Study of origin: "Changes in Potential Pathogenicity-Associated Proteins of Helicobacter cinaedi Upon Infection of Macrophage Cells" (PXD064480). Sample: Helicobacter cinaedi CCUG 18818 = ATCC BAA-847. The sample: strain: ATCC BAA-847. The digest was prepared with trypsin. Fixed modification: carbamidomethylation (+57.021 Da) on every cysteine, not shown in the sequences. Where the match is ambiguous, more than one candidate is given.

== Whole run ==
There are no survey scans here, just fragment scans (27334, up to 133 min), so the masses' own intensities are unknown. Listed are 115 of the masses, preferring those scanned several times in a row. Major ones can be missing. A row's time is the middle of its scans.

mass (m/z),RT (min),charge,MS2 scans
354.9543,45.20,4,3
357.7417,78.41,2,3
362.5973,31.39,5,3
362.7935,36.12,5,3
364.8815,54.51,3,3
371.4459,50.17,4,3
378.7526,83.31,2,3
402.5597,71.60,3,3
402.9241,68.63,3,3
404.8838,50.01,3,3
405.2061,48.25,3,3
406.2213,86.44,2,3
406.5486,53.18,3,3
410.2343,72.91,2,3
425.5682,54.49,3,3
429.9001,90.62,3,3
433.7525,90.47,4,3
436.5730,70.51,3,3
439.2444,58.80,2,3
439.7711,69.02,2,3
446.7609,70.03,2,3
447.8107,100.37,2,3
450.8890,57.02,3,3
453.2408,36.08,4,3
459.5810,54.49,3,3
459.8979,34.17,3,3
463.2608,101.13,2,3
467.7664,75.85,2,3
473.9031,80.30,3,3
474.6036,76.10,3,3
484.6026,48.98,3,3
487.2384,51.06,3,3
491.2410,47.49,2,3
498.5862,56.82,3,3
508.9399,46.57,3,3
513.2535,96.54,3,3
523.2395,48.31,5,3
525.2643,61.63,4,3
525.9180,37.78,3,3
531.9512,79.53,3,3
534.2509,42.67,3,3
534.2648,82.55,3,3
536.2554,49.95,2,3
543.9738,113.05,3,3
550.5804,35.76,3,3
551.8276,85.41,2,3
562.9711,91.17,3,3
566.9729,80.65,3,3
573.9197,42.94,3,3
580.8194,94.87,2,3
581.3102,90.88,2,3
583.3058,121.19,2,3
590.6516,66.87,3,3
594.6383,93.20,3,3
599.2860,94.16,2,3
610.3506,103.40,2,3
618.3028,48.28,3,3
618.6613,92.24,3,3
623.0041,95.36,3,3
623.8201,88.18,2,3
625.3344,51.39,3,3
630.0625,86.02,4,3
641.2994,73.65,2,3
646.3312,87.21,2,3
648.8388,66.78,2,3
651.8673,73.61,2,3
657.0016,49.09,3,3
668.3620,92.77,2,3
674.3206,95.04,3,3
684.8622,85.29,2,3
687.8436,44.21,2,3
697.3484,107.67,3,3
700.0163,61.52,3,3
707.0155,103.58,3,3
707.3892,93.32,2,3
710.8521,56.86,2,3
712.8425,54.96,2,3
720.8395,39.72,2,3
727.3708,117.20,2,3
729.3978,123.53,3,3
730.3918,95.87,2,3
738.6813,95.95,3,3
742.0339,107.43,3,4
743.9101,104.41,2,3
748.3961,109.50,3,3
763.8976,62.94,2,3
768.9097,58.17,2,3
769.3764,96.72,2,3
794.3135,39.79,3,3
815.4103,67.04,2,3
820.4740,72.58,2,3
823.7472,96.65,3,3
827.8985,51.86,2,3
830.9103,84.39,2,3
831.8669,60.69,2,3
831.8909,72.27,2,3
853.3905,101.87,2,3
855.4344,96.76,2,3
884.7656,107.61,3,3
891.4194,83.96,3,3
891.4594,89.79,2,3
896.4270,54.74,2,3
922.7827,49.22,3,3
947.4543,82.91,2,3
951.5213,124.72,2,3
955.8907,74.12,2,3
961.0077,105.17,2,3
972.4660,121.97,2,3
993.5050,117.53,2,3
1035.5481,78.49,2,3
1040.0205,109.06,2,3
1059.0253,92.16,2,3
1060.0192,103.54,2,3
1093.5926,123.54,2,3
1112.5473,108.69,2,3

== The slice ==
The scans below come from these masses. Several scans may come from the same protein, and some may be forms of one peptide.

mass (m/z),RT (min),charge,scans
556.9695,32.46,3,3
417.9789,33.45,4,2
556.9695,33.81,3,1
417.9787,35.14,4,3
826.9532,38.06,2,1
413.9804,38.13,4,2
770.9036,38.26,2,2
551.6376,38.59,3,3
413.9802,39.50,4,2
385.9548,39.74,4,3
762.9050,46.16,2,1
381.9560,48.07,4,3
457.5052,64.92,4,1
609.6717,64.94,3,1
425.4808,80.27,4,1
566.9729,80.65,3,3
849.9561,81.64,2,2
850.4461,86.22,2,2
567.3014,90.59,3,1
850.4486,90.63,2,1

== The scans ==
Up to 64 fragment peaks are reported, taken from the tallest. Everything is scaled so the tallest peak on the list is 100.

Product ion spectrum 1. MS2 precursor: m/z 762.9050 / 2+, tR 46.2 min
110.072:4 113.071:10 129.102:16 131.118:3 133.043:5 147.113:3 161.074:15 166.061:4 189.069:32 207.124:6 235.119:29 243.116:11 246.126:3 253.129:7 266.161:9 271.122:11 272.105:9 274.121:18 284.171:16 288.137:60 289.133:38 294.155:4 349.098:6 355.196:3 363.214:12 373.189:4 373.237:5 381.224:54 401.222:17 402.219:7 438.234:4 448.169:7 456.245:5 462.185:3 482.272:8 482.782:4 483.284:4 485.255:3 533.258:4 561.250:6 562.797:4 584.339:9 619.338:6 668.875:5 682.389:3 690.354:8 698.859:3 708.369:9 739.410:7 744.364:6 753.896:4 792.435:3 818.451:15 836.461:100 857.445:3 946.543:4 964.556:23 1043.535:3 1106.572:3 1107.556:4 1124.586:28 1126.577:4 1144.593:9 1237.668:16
Sequence: GMVLCKPGSITPHK
Assignment confidence: confident
Protein: Elongation factor Tu (tuf, A0AAI8QHM7)
Peak annotations:
mz,ion
836.46,y8
288.14,b3
381.22,y3
289.13,CK internal
189.07,b2
235.12,PH internal
1124.59,y10
964.56,y9
274.12,LC internal
401.22,b4
1237.67,y11
129.10,y1-H2O
284.17,y2
161.07,a2
818.45,y8-H2O
363.21,y3-H2O
1144.59,b11
266.16,y2-H2O
482.27,y4
739.41,y7
402.22,LCK internal
561.25,b5
619.34,y11++
207.12,PH-CO internal
133.04,Imm-C(cam)
456.25,PGSIT internal
668.88,y12++
483.28,y9++ M+1
1126.58,b11-H2O
482.78,y9++
1107.56,y10-NH3
533.26,a5
753.90,precursor-H2O++
373.19,VLC internal
562.80,y10++
946.54,y9-H2O
110.07,Imm-H
682.39,y6
147.11,y1
1043.54,b10
1106.57,y10-H2O
355.20,PGSI internal
246.13,LC-CO internal

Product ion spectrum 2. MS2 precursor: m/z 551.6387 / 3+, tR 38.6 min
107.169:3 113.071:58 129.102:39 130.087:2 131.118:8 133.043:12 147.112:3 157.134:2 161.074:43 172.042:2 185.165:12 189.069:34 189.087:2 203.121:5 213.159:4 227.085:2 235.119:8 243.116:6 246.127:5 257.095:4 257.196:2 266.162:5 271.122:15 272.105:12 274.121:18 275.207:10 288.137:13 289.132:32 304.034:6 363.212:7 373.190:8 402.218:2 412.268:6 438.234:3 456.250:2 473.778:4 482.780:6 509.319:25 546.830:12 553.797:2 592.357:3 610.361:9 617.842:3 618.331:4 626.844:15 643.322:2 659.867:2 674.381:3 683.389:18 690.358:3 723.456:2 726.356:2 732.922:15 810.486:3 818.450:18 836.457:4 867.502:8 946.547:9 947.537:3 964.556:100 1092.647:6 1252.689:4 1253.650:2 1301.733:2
Against scan 1, this peptide measures about 128.10 Da heavier. Recurring here: scan 1's b2, b3 and y1. Shifted by that mass: scan 1's y2 to 412.27 (y3 here), y3 to 509.32 (y4 here), y4 to 610.36 (y5 here), y6 to 810.49 (y7 here), y7 to 867.50 (y8 here).
Sequence: GMVLCKPGSITPHKK
Assignment confidence: confident
Protein: Elongation factor Tu (tuf, A0AAI8QHM7)
Peak annotations:
mz,ion
964.56,y9
161.07,a2
129.10,y1-H2O
189.07,b2
289.13,CK internal
509.32,y4
683.39,y12++
274.12,LC internal
732.92,y13++
626.84,y11++
288.14,b3
546.83,y10++
185.17,VL-CO internal
133.04,Imm-C(cam)
275.21,y2
610.36,y5
946.55,y9-H2O
867.50,y8
373.19,VLC internal
235.12,PH internal
363.21,PHK internal
1092.65,y10
482.78,y9++
412.27,y3
266.16,HK internal
246.13,LC-CO internal
213.16,VL internal
473.78,y9-H2O++
618.33,y11-NH3++
1252.69,y11
810.49,y7
947.54,y9-NH3
674.38,y12-H2O++
147.11,y1
592.36,y5-H2O
617.84,y11-H2O++
257.20,y2-H2O
723.46,y6
402.22,LCK internal
130.09,y1-NH3

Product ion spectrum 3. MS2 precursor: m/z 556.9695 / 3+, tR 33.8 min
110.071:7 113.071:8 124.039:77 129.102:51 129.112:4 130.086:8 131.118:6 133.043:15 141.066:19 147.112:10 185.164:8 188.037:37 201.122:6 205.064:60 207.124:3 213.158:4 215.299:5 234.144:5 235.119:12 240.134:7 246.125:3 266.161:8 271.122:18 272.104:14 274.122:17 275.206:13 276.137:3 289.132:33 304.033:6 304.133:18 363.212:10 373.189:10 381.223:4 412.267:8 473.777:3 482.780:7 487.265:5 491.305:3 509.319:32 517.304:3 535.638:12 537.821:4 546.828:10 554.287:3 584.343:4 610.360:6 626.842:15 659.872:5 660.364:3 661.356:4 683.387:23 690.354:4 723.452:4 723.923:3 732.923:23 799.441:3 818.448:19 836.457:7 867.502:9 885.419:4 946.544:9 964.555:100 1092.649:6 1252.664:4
Relative to scan 2, this peptide measures about 15.99 Da heavier. Recurring here: scan 2's y9, y9++, y10, y10++, y11, y11++, y12++ and y13++. Moved by the same mass: scan 2's b2 to 205.06, b3 to 304.13.
Sequence: GM(ox)VLCKPGSITPHKK
Assignment confidence: confident
Protein: Elongation factor Tu (tuf, A0AAI8QHM7)
Peak annotations:
mz,ion
964.56,y9
205.06,b2
129.10,y1-H2O
289.13,CK internal
509.32,y4
683.39,y12++
732.92,y13++
141.07,b2-CH4SO
304.13,b3
274.12,LC internal
133.04,Imm-C(cam)
626.84,y11++
275.21,y2
535.64,precursor-CH4SO+++
235.12,PH internal
546.83,y10++
147.11,y1
373.19,VLC internal
363.21,PHK internal
946.54,y9-H2O
867.50,y8
185.16,VL-CO internal
412.27,y3
266.16,HK internal
130.09,y1-NH3
482.78,y9++
240.13,b3-CH4SO
110.07,Imm-H
610.36,y5
201.12,SI internal
1092.65,y10
1252.66,y11
723.45,y6
213.16,VL internal
537.82,y10-H2O++
246.13,LC-CO internal
723.92,y13-H2O++
491.31,y4-H2O
276.14,a3
207.12,PH-CO internal
473.78,y9-H2O++

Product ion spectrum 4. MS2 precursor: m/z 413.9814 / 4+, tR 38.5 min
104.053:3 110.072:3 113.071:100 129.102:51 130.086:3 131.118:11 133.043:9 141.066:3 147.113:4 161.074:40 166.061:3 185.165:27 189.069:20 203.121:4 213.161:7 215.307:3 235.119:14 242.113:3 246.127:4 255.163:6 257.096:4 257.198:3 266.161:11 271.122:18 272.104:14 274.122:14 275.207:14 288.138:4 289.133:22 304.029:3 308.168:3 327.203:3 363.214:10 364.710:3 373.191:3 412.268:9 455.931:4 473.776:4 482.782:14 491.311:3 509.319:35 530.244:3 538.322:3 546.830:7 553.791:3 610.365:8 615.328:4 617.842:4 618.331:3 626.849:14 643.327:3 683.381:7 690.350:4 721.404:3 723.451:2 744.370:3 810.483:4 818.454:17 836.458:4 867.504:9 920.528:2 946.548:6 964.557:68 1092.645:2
The same neutral mass as scan 2, at another charge and at about the same time. The peaks in common include that scan's y7, y8, y9, y9++, y10, y10++, y11++ and y12++.
Sequence: GMVLCKPGSITPHKK
Assignment confidence: confident
Protein: Elongation factor Tu (tuf, A0AAI8QHM7)
Peak annotations:
mz,ion
964.56,y9
129.10,y1-H2O
161.07,a2
509.32,y4
185.17,VL-CO internal
289.13,CK internal
189.07,b2
274.12,LC internal
235.12,PH internal
275.21,y2
626.85,y11++
482.78,y9++
266.16,HK internal
363.21,PHK internal
412.27,y3
867.50,y8
133.04,Imm-C(cam)
610.37,y5
546.83,y10++
683.38,y12++
213.16,VL internal
946.55,y9-H2O
255.16,y4++
473.78,y9-H2O++
810.48,y7
288.14,b3
617.84,y11-H2O++
147.11,y1
246.13,LC-CO internal
455.93,y12+++
110.07,Imm-H
257.20,y2-H2O
242.11,PGS internal
491.31,y4-H2O
104.05,Imm-M
618.33,y11-NH3++
373.19,VLC internal
130.09,y1-NH3
723.45,y6
1092.65,y10

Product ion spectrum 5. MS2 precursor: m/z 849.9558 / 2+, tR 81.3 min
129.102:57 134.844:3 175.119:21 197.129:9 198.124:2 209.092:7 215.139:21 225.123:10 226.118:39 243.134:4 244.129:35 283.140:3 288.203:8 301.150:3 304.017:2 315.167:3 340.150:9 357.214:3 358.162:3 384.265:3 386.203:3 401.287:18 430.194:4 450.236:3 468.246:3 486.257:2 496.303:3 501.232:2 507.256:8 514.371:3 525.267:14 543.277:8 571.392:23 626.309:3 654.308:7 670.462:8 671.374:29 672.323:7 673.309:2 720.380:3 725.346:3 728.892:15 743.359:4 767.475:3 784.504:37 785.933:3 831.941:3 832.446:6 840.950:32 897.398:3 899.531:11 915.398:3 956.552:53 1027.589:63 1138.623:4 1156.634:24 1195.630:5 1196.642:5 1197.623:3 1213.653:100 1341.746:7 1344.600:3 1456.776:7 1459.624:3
Sequence: ELDKGEAGDNVGILLR
Assignment confidence: confident
Protein: Elongation factor Tu (tuf, A0AAI8QHM7)
Peak annotations:
mz,ion
1213.65,y12
1027.59,y10
956.55,y9
784.50,y7
244.13,DK internal
840.95,precursor-H2O++
671.37,y13++
1156.63,y11
571.39,y5
215.14,a2
175.12,y1
401.29,y3
728.89,y14++
525.27,b5-H2O
899.53,y8
225.12,b2-H2O
340.15,b3-H2O
288.20,y2
670.46,y6
543.28,b5
654.31,b6-H2O
1456.78,y14
1341.75,y13
672.32,b6
1138.62,y11-H2O
430.19,DKGE internal
243.13,b2
743.36,b7
514.37,y4
725.35,b7-H2O
315.17,KGE internal
358.16,b3
897.40,b9-H2O
384.27,y3-NH3
468.25,b4-H2O
357.21,LDK internal
720.38,y14-NH3++
915.40,b9
767.48,y7-NH3
386.20,KGEA internal
301.15,DKG internal
486.26,b4

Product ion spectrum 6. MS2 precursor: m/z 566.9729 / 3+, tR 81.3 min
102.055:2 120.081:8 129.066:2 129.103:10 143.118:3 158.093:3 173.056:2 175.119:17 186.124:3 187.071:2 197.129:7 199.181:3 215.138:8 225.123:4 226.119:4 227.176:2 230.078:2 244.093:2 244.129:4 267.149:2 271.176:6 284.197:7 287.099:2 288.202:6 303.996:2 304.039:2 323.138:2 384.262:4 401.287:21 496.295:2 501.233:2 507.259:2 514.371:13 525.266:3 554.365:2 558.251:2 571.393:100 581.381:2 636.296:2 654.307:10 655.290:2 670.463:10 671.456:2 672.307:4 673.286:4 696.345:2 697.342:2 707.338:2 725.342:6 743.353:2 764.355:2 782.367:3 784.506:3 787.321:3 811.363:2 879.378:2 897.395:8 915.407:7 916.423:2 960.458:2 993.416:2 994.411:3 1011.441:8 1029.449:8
Same neutral mass as scan 5, in a different charge state and at about the same time. Recurring here: that scan's b9, y1, y2, y3, y4, y5, y6 and y7.
Sequence: ELDKGEAGDNVGILLR
Assignment confidence: confident
Protein: Elongation factor Tu (tuf, A0AAI8QHM7)
Peak annotations:
mz,ion
571.39,y5
401.29,y3
175.12,y1
514.37,y4
654.31,b6-H2O
670.46,y6
215.14,a2
897.40,b9-H2O
1011.44,b10-H2O
1029.45,b10
915.41,b9
284.20,GIL internal
725.34,b7-H2O
271.18,y2-NH3
288.20,y2
384.26,y3-NH3
244.13,DK internal
225.12,b2-H2O
525.27,b5-H2O
784.51,y7
199.18,IL-CO internal
782.37,b8-H2O
158.09,y1-NH3
186.12,KG internal
227.18,IL internal
287.10,GDN internal
173.06,GD internal
244.09,AGD internal
743.35,b7
697.34,b14-H2O++
230.08,DN internal
187.07,GE internal
102.06,a1
655.29,b6-NH3
554.37,y5-NH3
129.07,AG internal

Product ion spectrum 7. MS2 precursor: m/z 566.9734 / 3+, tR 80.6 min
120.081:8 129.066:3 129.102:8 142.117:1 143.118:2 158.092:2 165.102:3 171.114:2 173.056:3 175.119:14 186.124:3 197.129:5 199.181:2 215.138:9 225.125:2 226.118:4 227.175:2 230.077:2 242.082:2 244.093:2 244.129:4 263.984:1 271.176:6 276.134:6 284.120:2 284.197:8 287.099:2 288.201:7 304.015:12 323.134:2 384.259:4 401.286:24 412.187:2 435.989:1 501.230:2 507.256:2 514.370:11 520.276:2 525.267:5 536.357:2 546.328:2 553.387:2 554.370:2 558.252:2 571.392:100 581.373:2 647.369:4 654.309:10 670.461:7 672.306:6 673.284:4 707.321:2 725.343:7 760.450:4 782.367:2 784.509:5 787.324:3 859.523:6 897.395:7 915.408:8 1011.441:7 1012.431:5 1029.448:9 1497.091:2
Same neutral mass as scan 5, at another charge. Shared peaks include that scan's b9, y1, y2, y3, y4, y5, y6 and y7.
Sequence: ELDKGEAGDNVGILLR
Assignment confidence: fairly confident
Protein: Elongation factor Tu (tuf, A0AAI8QHM7)
Peak annotations:
mz,ion
571.39,y5
401.29,y3
175.12,y1
514.37,y4
654.31,b6-H2O
1029.45,b10
215.14,a2
284.20,GIL internal
915.41,b9
897.40,b9-H2O
670.46,y6
725.34,b7-H2O
288.20,y2
1011.44,b10-H2O
271.18,y2-NH3
1012.43,b10-NH3
525.27,b5-H2O
784.51,y7
244.13,DK internal
384.26,y3-NH3
173.06,GD internal
186.12,KG internal
129.07,AG internal
199.18,IL-CO internal
244.09,AGD internal
782.37,b8-H2O
143.12,GI-CO internal
230.08,DN internal
554.37,y5-NH3
225.13,b2-H2O
227.18,IL internal
287.10,GDN internal
171.11,GI internal
158.09,y1-NH3

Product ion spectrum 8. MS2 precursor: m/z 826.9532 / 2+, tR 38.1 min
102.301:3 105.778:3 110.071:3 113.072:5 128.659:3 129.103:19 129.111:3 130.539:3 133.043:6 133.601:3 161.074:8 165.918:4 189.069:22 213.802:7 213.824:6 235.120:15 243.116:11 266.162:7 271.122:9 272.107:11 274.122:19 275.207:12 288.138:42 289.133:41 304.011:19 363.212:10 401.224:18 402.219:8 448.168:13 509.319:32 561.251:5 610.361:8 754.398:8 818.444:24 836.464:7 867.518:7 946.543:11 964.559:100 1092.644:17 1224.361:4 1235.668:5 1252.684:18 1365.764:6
The same neutral mass as scan 2, at another charge. Shared peaks include that scan's b3, y2, y4, y5, y8, y9, y10 and y11.
Sequence: GMVLCKPGSITPHKK
Assignment confidence: confident
Protein: Elongation factor Tu (tuf, A0AAI8QHM7)
Peak annotations:
mz,ion
964.56,y9
288.14,b3
289.13,CK internal
509.32,y4
818.44,precursor-NH3++
189.07,b2
129.10,y1-H2O
274.12,LC internal
401.22,b4
1252.68,y11
1092.64,y10
235.12,PH internal
275.21,y2
946.54,y9-H2O
363.21,PHK internal
402.22,LCK internal
610.36,y5
161.07,a2
266.16,HK internal
867.52,y8
1365.76,y12
133.04,Imm-C(cam)
1235.67,y11-NH3
561.25,b5
110.07,Imm-H

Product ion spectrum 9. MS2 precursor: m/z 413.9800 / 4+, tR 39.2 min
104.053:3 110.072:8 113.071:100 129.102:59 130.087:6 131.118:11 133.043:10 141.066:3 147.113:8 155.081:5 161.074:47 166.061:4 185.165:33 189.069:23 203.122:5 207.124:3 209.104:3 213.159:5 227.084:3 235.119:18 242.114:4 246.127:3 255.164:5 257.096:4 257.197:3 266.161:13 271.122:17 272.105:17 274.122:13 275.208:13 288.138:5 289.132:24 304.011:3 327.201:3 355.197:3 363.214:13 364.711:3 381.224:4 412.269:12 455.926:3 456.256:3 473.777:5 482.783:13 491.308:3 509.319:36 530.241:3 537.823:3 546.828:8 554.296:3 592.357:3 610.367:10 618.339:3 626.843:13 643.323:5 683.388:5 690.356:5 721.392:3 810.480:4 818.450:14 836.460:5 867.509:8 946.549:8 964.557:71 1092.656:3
Same neutral mass as scan 8, at another charge. Shared peaks include that scan's b2, b3, y2, y4, y5, y8, y9 and y10.
Sequence: GMVLCKPGSITPHKK
Assignment confidence: confident
Protein: Elongation factor Tu (tuf, A0AAI8QHM7)
Peak annotations:
mz,ion
964.56,y9
129.10,y1-H2O
161.07,a2
509.32,y4
185.17,VL-CO internal
289.13,CK internal
189.07,b2
235.12,PH internal
626.84,y11++
482.78,y9++
274.12,LC internal
275.21,y2
266.16,HK internal
363.21,PHK internal
412.27,y3
133.04,Imm-C(cam)
610.37,y5
546.83,y10++
867.51,y8
110.07,Imm-H
147.11,y1
946.55,y9-H2O
130.09,y1-NH3
213.16,VL internal
683.39,y12++
255.16,y4++
155.08,PG internal
473.78,y9-H2O++
288.14,b3
810.48,y7
242.11,PGS internal
491.31,y4-H2O
207.12,PH-CO internal
355.20,PGSI internal
456.26,y12+++ M+1
455.93,y12+++
592.36,y5-H2O
537.82,y10-H2O++
257.20,y2-H2O
246.13,LC-CO internal
104.05,Imm-M
1092.66,y10

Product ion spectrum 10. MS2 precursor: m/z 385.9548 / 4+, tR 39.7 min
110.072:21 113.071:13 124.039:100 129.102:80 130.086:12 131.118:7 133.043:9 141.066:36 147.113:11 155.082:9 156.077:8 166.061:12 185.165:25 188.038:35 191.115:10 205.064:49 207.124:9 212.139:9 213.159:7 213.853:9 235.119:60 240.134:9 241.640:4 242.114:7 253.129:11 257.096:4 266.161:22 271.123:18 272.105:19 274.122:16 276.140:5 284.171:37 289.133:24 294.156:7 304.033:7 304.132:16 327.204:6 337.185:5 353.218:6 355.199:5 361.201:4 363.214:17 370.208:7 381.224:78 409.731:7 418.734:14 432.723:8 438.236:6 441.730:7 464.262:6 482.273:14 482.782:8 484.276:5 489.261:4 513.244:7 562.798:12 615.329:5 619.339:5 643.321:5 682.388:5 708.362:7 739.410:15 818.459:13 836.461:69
Against scan 1, this peptide measures about 15.99 Da heavier. Shared peaks include that scan's y3, y4, y6, y7, y8, y9++, y10++ and y11++. Shifted by that mass: that scan's b2 to 205.06, b3 to 304.13.
Sequence: GM(ox)VLCKPGSITPHK
Assignment confidence: confident
Protein: Elongation factor Tu (tuf, A0AAI8QHM7)
Peak annotations:
mz,ion
129.10,y1-H2O
381.22,y3
836.46,y8
205.06,b2
284.17,y2
141.07,b2-CH4SO
266.16,y2-H2O
110.07,Imm-H
363.21,y3-H2O
304.13,b3
739.41,y7
418.73,y8++
482.27,y4
130.09,y1-NH3
562.80,y10++
147.11,y1
191.12,y3++
240.13,b3-CH4SO
133.04,Imm-C(cam)
482.78,y9++
370.21,y7++
242.11,PGS internal
409.73,y8-H2O++
353.22,b4-CH4SO
464.26,y4-H2O
355.20,PGSI internal
619.34,y11++
682.39,y6
276.14,a3
241.64,y4++
361.20,y7-H2O++

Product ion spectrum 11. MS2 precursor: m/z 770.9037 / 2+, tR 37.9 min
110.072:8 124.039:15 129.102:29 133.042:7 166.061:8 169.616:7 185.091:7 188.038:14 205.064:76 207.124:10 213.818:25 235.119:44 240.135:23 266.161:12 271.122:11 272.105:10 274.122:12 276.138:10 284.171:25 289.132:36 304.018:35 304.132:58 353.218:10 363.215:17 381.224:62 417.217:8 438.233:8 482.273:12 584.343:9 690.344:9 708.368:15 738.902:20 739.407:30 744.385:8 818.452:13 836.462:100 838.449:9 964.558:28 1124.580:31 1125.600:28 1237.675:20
The same neutral mass as scan 10, at another charge, but 2 min earlier. The peaks in common include that scan's b2, b3, y2, y3, y4, y7 and y8.
Sequence: GM(ox)VLCKPGSITPHK
Assignment confidence: confident
Protein: Elongation factor Tu (tuf, A0AAI8QHM7)
Peak annotations:
mz,ion
836.46,y8
205.06,b2
381.22,y3
304.13,b3
235.12,PH internal
289.13,CK internal
1124.58,y10
739.41,y7
129.10,y1-H2O
964.56,y9
284.17,y2
240.14,b3-CH4SO
738.90,precursor-CH4SO++
1237.68,y11
363.22,y3-H2O
818.45,y8-H2O
274.12,LC internal
266.16,y2-H2O
482.27,y4
276.14,a3
353.22,b4-CH4SO
207.12,PH-CO internal
110.07,Imm-H
417.22,b4
133.04,Imm-C(cam)

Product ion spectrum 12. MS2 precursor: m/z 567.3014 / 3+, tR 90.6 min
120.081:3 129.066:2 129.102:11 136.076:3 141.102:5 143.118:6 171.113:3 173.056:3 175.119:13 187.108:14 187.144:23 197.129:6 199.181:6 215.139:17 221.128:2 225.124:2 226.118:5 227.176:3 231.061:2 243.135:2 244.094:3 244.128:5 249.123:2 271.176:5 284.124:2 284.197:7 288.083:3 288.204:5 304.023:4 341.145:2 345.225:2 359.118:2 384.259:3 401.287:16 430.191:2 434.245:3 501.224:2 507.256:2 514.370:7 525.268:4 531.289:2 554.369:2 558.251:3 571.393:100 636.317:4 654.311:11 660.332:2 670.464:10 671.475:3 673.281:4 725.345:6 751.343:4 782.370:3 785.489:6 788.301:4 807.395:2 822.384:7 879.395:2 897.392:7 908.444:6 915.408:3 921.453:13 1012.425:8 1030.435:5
Against scan 7, the neutral mass is about 0.98 Da heavier. The peaks in common include scan 7's b9, y1, y2, y3, y4, y5 and y6. Shifted by that mass: that scan's b10 to 1030.44, y7 to 785.49.
Sequence: ELDKGEAGDN(deam)VGILLR
Assignment confidence: confident
Protein: Elongation factor Tu (tuf, A0AAI8QHM7)
Peak annotations:
mz,ion
571.39,y5
215.14,a2
401.29,y3
175.12,y1
654.31,b6-H2O
670.46,y6
1012.43,b10-H2O
897.39,b9-H2O
514.37,y4
284.20,GIL internal
199.18,IL-CO internal
785.49,y7
725.35,b7-H2O
143.12,GI-CO internal
271.18,y2-NH3
1030.44,b10
244.13,DK internal
288.20,y2
525.27,b5-H2O
227.18,IL internal
171.11,GI internal
384.26,y3-NH3
915.41,b9
173.06,GD internal
288.08,GDN(deam) internal
782.37,b8-H2O
244.09,AGD internal
225.12,b2-H2O
554.37,y5-NH3
430.19,DKGE internal
129.07,AG internal
231.06,DN(deam) internal
243.14,b2
359.12,AGDN(deam) internal

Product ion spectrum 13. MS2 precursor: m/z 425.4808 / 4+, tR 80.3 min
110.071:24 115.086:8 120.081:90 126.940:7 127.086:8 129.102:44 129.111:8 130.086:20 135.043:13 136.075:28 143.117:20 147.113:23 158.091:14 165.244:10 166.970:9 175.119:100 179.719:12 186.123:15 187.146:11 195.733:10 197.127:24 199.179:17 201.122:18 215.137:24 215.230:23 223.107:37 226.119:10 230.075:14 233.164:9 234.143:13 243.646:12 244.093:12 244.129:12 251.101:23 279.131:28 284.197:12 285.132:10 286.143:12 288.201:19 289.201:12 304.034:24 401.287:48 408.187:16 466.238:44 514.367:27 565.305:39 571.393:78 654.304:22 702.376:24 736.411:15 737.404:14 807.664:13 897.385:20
The same neutral mass as scan 6, in a different charge state. Recurring here: scan 6's y1, y2, y3, y4 and y5.
Sequence: ELDKGEAGDNVGILLR
Assignment confidence: fairly confident
Protein: Elongation factor Tu (tuf, A0AAI8QHM7)
Peak annotations:
mz,ion
175.12,y1
571.39,y5
401.29,y3
514.37,y4
215.14,a2
654.30,b6-H2O
288.20,y2
158.09,y1-NH3
244.09,AGD internal
284.20,GIL internal

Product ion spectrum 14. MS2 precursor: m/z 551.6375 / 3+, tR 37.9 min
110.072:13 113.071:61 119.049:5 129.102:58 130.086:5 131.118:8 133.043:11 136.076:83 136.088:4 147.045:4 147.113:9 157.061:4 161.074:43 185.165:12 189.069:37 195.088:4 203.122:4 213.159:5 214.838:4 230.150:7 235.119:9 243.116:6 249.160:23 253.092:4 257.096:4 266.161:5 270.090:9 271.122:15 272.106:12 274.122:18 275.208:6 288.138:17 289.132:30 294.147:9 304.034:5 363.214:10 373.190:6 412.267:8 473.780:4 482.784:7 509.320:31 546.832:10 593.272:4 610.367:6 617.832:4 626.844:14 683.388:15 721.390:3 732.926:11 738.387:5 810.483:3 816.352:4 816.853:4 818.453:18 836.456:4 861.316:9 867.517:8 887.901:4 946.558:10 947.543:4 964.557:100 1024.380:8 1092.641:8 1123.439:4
The same neutral mass as scan 9, in a different charge state. Recurring here: scan 9's y4, y5, y7, y9, y9++, y10++, y11++ and y12++.
Sequence: GMVLCKPGSITPHKK
Assignment confidence: confident
Protein: Elongation factor Tu (tuf, A0AAI8QHM7)
Peak annotations:
mz,ion
964.56,y9
129.10,y1-H2O
161.07,a2
189.07,b2
509.32,y4
289.13,CK internal
274.12,LC internal
288.14,b3
683.39,y12++
626.84,y11++
110.07,Imm-H
185.17,VL-CO internal
133.04,Imm-C(cam)
732.93,y13++
546.83,y10++
363.21,PHK internal
147.11,y1
235.12,PH internal
412.27,y3
482.78,y9++
610.37,y5
373.19,VLC internal
275.21,y2
266.16,HK internal
130.09,y1-NH3
213.16,VL internal
473.78,y9-H2O++
810.48,y7

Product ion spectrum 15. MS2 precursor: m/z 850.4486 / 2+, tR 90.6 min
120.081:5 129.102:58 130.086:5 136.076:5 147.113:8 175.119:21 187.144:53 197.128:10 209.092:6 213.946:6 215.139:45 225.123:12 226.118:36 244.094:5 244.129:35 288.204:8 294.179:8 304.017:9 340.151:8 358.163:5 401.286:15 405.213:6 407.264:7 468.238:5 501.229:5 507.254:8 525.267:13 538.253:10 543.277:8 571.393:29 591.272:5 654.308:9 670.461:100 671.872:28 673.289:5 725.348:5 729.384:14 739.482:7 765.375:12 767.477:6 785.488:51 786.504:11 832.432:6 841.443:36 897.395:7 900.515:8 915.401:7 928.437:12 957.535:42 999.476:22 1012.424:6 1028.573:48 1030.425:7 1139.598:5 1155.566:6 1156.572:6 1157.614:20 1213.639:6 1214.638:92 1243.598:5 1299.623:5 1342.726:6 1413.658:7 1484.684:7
Same neutral mass as scan 12, at another charge and at about the same time. The peaks in common include that scan's b9, b10, y1, y2, y3, y5, y6 and y7.
Sequence: ELDKGEAGDN(deam)VGILLR
Assignment confidence: confident
Protein: Elongation factor Tu (tuf, A0AAI8QHM7)
Peak annotations:
mz,ion
670.46,y6
1214.64,y12
785.49,y7
1028.57,y10
215.14,a2
957.54,y9
841.44,precursor-H2O++
244.13,DK internal
571.39,y5
671.87,y13++
175.12,y1
1157.61,y11
401.29,y3
729.38,y14++
525.27,b5-H2O
225.12,b2-H2O
654.31,b6-H2O
340.15,b3-H2O
900.52,y8
543.28,b5
288.20,y2
915.40,b9
1030.43,b10
897.40,b9-H2O
1012.42,b10-H2O
1342.73,y13
1139.60,y11-H2O
725.35,b7-H2O
358.16,b3
244.09,AGD internal

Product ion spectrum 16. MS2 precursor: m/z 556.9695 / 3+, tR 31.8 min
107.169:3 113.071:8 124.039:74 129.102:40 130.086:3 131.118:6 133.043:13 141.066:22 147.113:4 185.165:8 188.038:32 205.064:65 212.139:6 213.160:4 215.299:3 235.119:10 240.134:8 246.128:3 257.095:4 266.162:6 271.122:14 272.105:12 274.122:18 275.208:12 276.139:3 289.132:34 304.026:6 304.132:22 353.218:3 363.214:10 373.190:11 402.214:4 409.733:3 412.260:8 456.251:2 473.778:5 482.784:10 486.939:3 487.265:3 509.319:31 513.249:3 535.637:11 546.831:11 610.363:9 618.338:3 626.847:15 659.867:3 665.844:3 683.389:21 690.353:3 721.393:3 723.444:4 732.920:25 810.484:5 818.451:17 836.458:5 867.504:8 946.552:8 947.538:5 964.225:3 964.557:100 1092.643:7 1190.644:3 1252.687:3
The same precursor as scan 3, but 2 min earlier. The peaks in common include scan 3's y9, y9++, y10, y10++, y11, y11++, y12++ and y13++.
Sequence: GM(ox)VLCKPGSITPHKK
Assignment confidence: confident
Protein: Elongation factor Tu (tuf, A0AAI8QHM7)
Peak annotations:
mz,ion
964.56,y9
205.06,b2
129.10,y1-H2O
289.13,CK internal
509.32,y4
732.92,y13++
141.07,b2-CH4SO
304.13,b3
683.39,y12++
274.12,LC internal
626.85,y11++
133.04,Imm-C(cam)
275.21,y2
535.64,precursor-CH4SO+++
546.83,y10++
373.19,VLC internal
482.78,y9++
235.12,PH internal
363.21,PHK internal
610.36,y5
946.55,y9-H2O
867.50,y8
185.17,VL-CO internal
240.13,b3-CH4SO
1092.64,y10
266.16,HK internal
473.78,y9-H2O++
810.48,y7
947.54,y9-NH3
147.11,y1
213.16,VL internal
402.21,LCK internal
723.44,y6
618.34,y11-NH3++
246.13,LC-CO internal
276.14,a3
513.25,b5-CH4SO
353.22,b4-CH4SO
1252.69,y11
130.09,y1-NH3

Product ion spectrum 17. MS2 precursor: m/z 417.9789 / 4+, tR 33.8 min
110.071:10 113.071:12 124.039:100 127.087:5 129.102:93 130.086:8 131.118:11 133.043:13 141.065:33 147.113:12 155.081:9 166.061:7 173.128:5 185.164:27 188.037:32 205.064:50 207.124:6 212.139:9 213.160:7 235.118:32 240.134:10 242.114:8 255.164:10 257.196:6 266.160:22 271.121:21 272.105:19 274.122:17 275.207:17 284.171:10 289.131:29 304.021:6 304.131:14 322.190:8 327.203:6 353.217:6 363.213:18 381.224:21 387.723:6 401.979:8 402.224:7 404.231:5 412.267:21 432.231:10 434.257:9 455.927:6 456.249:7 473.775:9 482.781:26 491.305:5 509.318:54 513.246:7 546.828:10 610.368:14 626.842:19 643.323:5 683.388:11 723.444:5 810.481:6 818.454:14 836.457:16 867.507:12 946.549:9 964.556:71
Same neutral mass as scan 3, in a different charge state and at about the same time. The peaks in common include scan 3's y5, y6, y8, y9, y9++, y10++, y11++ and y12++.
Sequence: GM(ox)VLCKPGSITPHKK
Assignment confidence: confident
Protein: Elongation factor Tu (tuf, A0AAI8QHM7)
Peak annotations:
mz,ion
129.10,y1-H2O
964.56,y9
509.32,y4
205.06,b2
141.07,b2-CH4SO
482.78,y9++
412.27,y3
626.84,y11++
363.21,PHK internal
275.21,y2
304.13,b3
610.37,y5
133.04,Imm-C(cam)
147.11,y1
867.51,y8
683.39,y12++
110.07,Imm-H
546.83,y10++
255.16,y4++
240.13,b3-CH4SO
473.78,y9-H2O++
946.55,y9-H2O
434.26,y8++
242.11,PGS internal
401.98,precursor-CH4SO++++
130.09,y1-NH3
322.19,y9+++
513.25,b5-CH4SO
353.22,b4-CH4SO
455.93,y12+++
257.20,y2-H2O
810.48,y7
723.44,y6
491.31,y4-H2O

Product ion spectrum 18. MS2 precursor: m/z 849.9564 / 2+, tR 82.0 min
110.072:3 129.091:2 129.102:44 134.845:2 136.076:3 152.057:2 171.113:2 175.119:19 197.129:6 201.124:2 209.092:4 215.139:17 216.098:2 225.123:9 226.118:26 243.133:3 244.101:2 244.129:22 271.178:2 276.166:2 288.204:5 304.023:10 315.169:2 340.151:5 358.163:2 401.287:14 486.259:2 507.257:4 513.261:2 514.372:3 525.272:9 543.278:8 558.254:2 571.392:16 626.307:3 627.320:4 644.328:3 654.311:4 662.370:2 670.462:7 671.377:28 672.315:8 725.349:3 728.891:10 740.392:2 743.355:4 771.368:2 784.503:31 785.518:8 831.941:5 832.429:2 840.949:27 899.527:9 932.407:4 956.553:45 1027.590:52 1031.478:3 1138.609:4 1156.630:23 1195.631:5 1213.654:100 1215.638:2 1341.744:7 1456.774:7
Same neutral mass as scan 7, in a different charge state. Recurring here: that scan's y1, y2, y3, y4, y5, y6 and y7.
Sequence: ELDKGEAGDNVGILLR
Assignment confidence: confident
Protein: Elongation factor Tu (tuf, A0AAI8QHM7)
Peak annotations:
mz,ion
1213.65,y12
1027.59,y10
956.55,y9
784.50,y7
671.38,y13++
840.95,precursor-H2O++
1156.63,y11
244.13,DK internal
175.12,y1
215.14,a2
571.39,y5
401.29,y3
728.89,y14++
899.53,y8
525.27,b5-H2O
225.12,b2-H2O
543.28,b5
672.32,b6
1341.74,y13
1456.77,y14
670.46,y6
288.20,y2
340.15,b3-H2O
654.31,b6-H2O
743.36,b7
644.33,a6
514.37,y4
725.35,b7-H2O
243.13,b2
271.18,y2-NH3
486.26,b4
662.37,y13-H2O++
171.11,GI internal
358.16,b3

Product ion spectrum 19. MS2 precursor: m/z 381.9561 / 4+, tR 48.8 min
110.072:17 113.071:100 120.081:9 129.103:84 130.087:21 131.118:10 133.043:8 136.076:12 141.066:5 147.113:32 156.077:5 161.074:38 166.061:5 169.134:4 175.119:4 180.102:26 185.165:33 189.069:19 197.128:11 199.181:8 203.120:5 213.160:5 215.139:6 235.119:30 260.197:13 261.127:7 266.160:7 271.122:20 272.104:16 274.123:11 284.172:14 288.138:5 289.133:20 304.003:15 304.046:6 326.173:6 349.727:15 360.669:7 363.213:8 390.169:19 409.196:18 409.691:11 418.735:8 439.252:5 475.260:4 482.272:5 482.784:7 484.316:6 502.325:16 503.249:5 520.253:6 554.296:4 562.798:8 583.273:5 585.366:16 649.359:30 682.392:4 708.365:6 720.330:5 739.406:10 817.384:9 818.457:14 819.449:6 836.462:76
The same neutral mass as scan 1, in a different charge state, but 3 min later. Recurring here: scan 1's y1, y2, y4, y6, y7, y8, y9++ and y10++.
Sequence: GMVLCKPGSITPHK
Assignment confidence: confident
Protein: Elongation factor Tu (tuf, A0AAI8QHM7)
Peak annotations:
mz,ion
129.10,y1-H2O
836.46,y8
161.07,a2
147.11,y1
130.09,y1-NH3
189.07,b2
110.07,Imm-H
284.17,y2
818.46,y8-H2O
739.41,y7
363.21,y3-H2O
133.04,Imm-C(cam)
562.80,y10++
418.74,y8++
482.78,y9++
266.16,y2-H2O
482.27,y4
288.14,b3
682.39,y6

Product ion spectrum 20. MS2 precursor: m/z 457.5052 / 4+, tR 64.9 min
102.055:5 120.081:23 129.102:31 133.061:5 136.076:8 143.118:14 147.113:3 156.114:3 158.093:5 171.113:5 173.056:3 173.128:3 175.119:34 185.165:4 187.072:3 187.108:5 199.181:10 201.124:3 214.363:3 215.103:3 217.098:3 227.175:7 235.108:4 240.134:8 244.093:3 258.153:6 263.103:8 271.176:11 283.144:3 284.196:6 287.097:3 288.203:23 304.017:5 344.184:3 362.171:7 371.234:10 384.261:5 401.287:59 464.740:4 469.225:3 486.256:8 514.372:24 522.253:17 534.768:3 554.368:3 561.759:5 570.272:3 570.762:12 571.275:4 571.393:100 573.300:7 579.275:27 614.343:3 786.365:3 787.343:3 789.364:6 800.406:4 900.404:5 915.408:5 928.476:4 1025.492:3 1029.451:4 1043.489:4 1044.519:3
Against scan 7, the neutral mass is about 128.09 Da heavier. Recurring here: that scan's y1, y2, y3, y4 and y5.
Sequence: KELDKGEAGDNVGILLR
Assignment confidence: confident
Protein: Elongation factor Tu (tuf, A0AAI8QHM7)
Peak annotations:
mz,ion
571.39,y5
401.29,y3
175.12,y1
579.28,b11++
514.37,y4
288.20,y2
522.25,b10++
143.12,GI-CO internal
570.76,b11-NH3++
271.18,y2-NH3
199.18,IL-CO internal
240.13,b2-H2O
486.26,b4
227.18,IL internal
284.20,GIL internal
384.26,y3-NH3
158.09,y1-NH3
171.11,GI internal
102.06,Imm-E
464.74,b9++
928.48,b9
173.06,GD internal
570.27,b11-H2O++
469.23,b4-NH3
187.07,GE internal
244.09,AGD internal
554.37,y5-NH3
1025.49,b10-H2O
287.10,GDN internal

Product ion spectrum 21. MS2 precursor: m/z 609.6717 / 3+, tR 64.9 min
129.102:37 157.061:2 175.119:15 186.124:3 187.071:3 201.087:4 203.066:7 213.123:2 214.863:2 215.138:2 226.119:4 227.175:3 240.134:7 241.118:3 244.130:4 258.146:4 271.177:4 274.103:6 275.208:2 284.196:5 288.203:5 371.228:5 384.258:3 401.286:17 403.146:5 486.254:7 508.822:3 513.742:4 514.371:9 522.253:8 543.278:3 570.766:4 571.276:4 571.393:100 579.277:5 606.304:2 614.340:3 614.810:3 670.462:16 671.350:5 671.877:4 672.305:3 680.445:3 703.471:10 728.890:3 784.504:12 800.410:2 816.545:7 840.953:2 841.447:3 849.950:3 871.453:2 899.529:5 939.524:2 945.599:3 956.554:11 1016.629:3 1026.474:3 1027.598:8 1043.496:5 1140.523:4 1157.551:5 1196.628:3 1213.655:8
The same neutral mass as scan 20, in a different charge state and at about the same time. Recurring here: scan 20's b4, b10++, b11++, y1, y2, y3, y4 and y5.
Sequence: KELDKGEAGDNVGILLR
Assignment confidence: confident
Protein: Elongation factor Tu (tuf, A0AAI8QHM7)
Peak annotations:
mz,ion
571.39,y5
401.29,y3
670.46,y6
175.12,y1
784.50,y7
956.55,y9
514.37,y4
1027.60,y10
1213.66,y12
522.25,b10++
486.25,b4
240.13,b2-H2O
288.20,y2
899.53,y8
1157.55,b11
1043.50,b10
284.20,GIL internal
579.28,b11++
371.23,b3
1140.52,b11-NH3
271.18,y2-NH3
258.15,b2
201.09,EA internal
570.77,b11-NH3++
513.74,b10-NH3++
244.13,DK internal
187.07,GE internal
841.45,y16-NH3++
186.12,KG internal
227.18,IL internal
384.26,y3-NH3
849.95,y16++
1196.63,y12-NH3
728.89,y14++
1026.47,b10-NH3
241.12,b2-NH3
840.95,y16-H2O++
939.52,y9-NH3
800.41,b7
871.45,b8
Likely also present: SDAEITTLLKK (2+, m/z 609.85): b2 203.07, b3 274.10, y2 275.21, b4 403.15, y6 703.47, y8 945.60, y9 1016.63

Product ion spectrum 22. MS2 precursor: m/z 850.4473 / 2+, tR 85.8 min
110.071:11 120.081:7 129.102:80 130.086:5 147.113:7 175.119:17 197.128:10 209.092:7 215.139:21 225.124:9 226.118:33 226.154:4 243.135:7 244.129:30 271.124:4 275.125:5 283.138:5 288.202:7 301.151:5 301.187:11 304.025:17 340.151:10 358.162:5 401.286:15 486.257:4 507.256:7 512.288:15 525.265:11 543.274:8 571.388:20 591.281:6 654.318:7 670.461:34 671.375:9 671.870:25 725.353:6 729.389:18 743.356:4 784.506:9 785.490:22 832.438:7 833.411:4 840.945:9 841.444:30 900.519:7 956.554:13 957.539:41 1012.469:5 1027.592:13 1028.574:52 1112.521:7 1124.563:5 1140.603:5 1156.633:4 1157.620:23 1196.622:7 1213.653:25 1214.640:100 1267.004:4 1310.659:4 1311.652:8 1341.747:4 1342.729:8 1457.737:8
Same neutral mass as scan 12, in a different charge state, but 5 min earlier. The peaks in common include scan 12's b2, y1, y2, y3, y5, y6 and y7.
Sequence: ELDKGEAGDN(deam)VGILLR
Assignment confidence: confident
Protein: Elongation factor Tu (tuf, A0AAI8QHM7)
Peak annotations:
mz,ion
1214.64,y12
1028.57,y10
957.54,y9
670.46,y6
244.13,DK internal
841.44,precursor-H2O++
671.87,y13++
1157.62,y11
785.49,y7
215.14,a2
571.39,y5
729.39,y14++
175.12,y1
401.29,y3
525.27,b5-H2O
340.15,b3-H2O
225.12,b2-H2O
543.27,b5
1342.73,y13
288.20,y2
900.52,y8
1196.62,y12-H2O
654.32,b6-H2O
243.14,b2
725.35,b7-H2O
301.15,DKG internal
358.16,b3
1140.60,y11-NH3
743.36,b7
486.26,b4

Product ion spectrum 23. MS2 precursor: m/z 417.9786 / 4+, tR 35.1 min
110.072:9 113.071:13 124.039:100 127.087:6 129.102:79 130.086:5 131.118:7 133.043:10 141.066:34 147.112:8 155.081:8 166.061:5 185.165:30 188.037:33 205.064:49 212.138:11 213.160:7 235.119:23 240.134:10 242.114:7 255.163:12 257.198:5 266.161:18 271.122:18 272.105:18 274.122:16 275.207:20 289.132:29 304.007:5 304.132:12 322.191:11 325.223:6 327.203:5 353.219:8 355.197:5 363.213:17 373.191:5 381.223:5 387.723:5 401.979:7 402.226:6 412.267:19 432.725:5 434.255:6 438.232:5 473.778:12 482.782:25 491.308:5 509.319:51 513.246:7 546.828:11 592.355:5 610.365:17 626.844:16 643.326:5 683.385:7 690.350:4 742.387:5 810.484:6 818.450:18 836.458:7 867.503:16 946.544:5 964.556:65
Same precursor as scan 17. Shared peaks include that scan's y8, y8++, y9, y9++, y9+++, y10++, y11++ and y12++.
Sequence: GM(ox)VLCKPGSITPHKK
Assignment confidence: confident
Protein: Elongation factor Tu (tuf, A0AAI8QHM7)
Peak annotations:
mz,ion
129.10,y1-H2O
964.56,y9
509.32,y4
205.06,b2
141.07,b2-CH4SO
482.78,y9++
275.21,y2
412.27,y3
610.37,y5
363.21,PHK internal
626.84,y11++
867.50,y8
255.16,y4++
473.78,y9-H2O++
304.13,b3
546.83,y10++
322.19,y9+++
133.04,Imm-C(cam)
240.13,b3-CH4SO
110.07,Imm-H
147.11,y1
353.22,y6-H2O++
242.11,PGS internal
683.39,y12++
401.98,precursor-CH4SO++++
513.25,b5-CH4SO
434.26,y8++
402.23,precursor-CH4SO++++ M+1
810.48,y7
355.20,PGSI internal
491.31,y4-H2O
592.36,y5-H2O
373.19,VLC internal
946.54,y9-H2O
130.09,y1-NH3
257.20,y2-H2O

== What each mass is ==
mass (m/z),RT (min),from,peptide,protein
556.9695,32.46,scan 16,GM(ox)VLCKPGSITPHKK,tuf
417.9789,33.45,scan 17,GM(ox)VLCKPGSITPHKK,tuf
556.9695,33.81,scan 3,GM(ox)VLCKPGSITPHKK,tuf
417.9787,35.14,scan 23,GM(ox)VLCKPGSITPHKK,tuf
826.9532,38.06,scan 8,GMVLCKPGSITPHKK,tuf
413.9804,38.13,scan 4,GMVLCKPGSITPHKK,tuf
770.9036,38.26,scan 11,GM(ox)VLCKPGSITPHK,tuf
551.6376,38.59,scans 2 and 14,GMVLCKPGSITPHKK,tuf
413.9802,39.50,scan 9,GMVLCKPGSITPHKK,tuf
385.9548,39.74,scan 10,GM(ox)VLCKPGSITPHK,tuf
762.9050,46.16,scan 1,GMVLCKPGSITPHK,tuf
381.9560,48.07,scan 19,GMVLCKPGSITPHK,tuf
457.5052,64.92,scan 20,KELDKGEAGDNVGILLR,tuf
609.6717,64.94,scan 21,KELDKGEAGDNVGILLR,tuf
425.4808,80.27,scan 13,ELDKGEAGDNVGILLR,tuf
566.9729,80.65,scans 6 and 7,ELDKGEAGDNVGILLR,tuf
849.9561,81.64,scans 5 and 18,ELDKGEAGDNVGILLR,tuf
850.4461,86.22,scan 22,ELDKGEAGDN(deam)VGILLR,tuf
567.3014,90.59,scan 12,ELDKGEAGDN(deam)VGILLR,tuf
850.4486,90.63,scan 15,ELDKGEAGDN(deam)VGILLR,tuf

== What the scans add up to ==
- Scans 1, 2, 3, 4, 5, 6, 7, 8, 9, 10, 11, 12, 13, 14, 15, 16, 17, 18, 19, 20, 21, 22 and 23: 4 peptides of Elongation factor Tu (tuf, A0AAI8QHM7). These scans cover residues 269-285 and 295-309 of its 399 residues.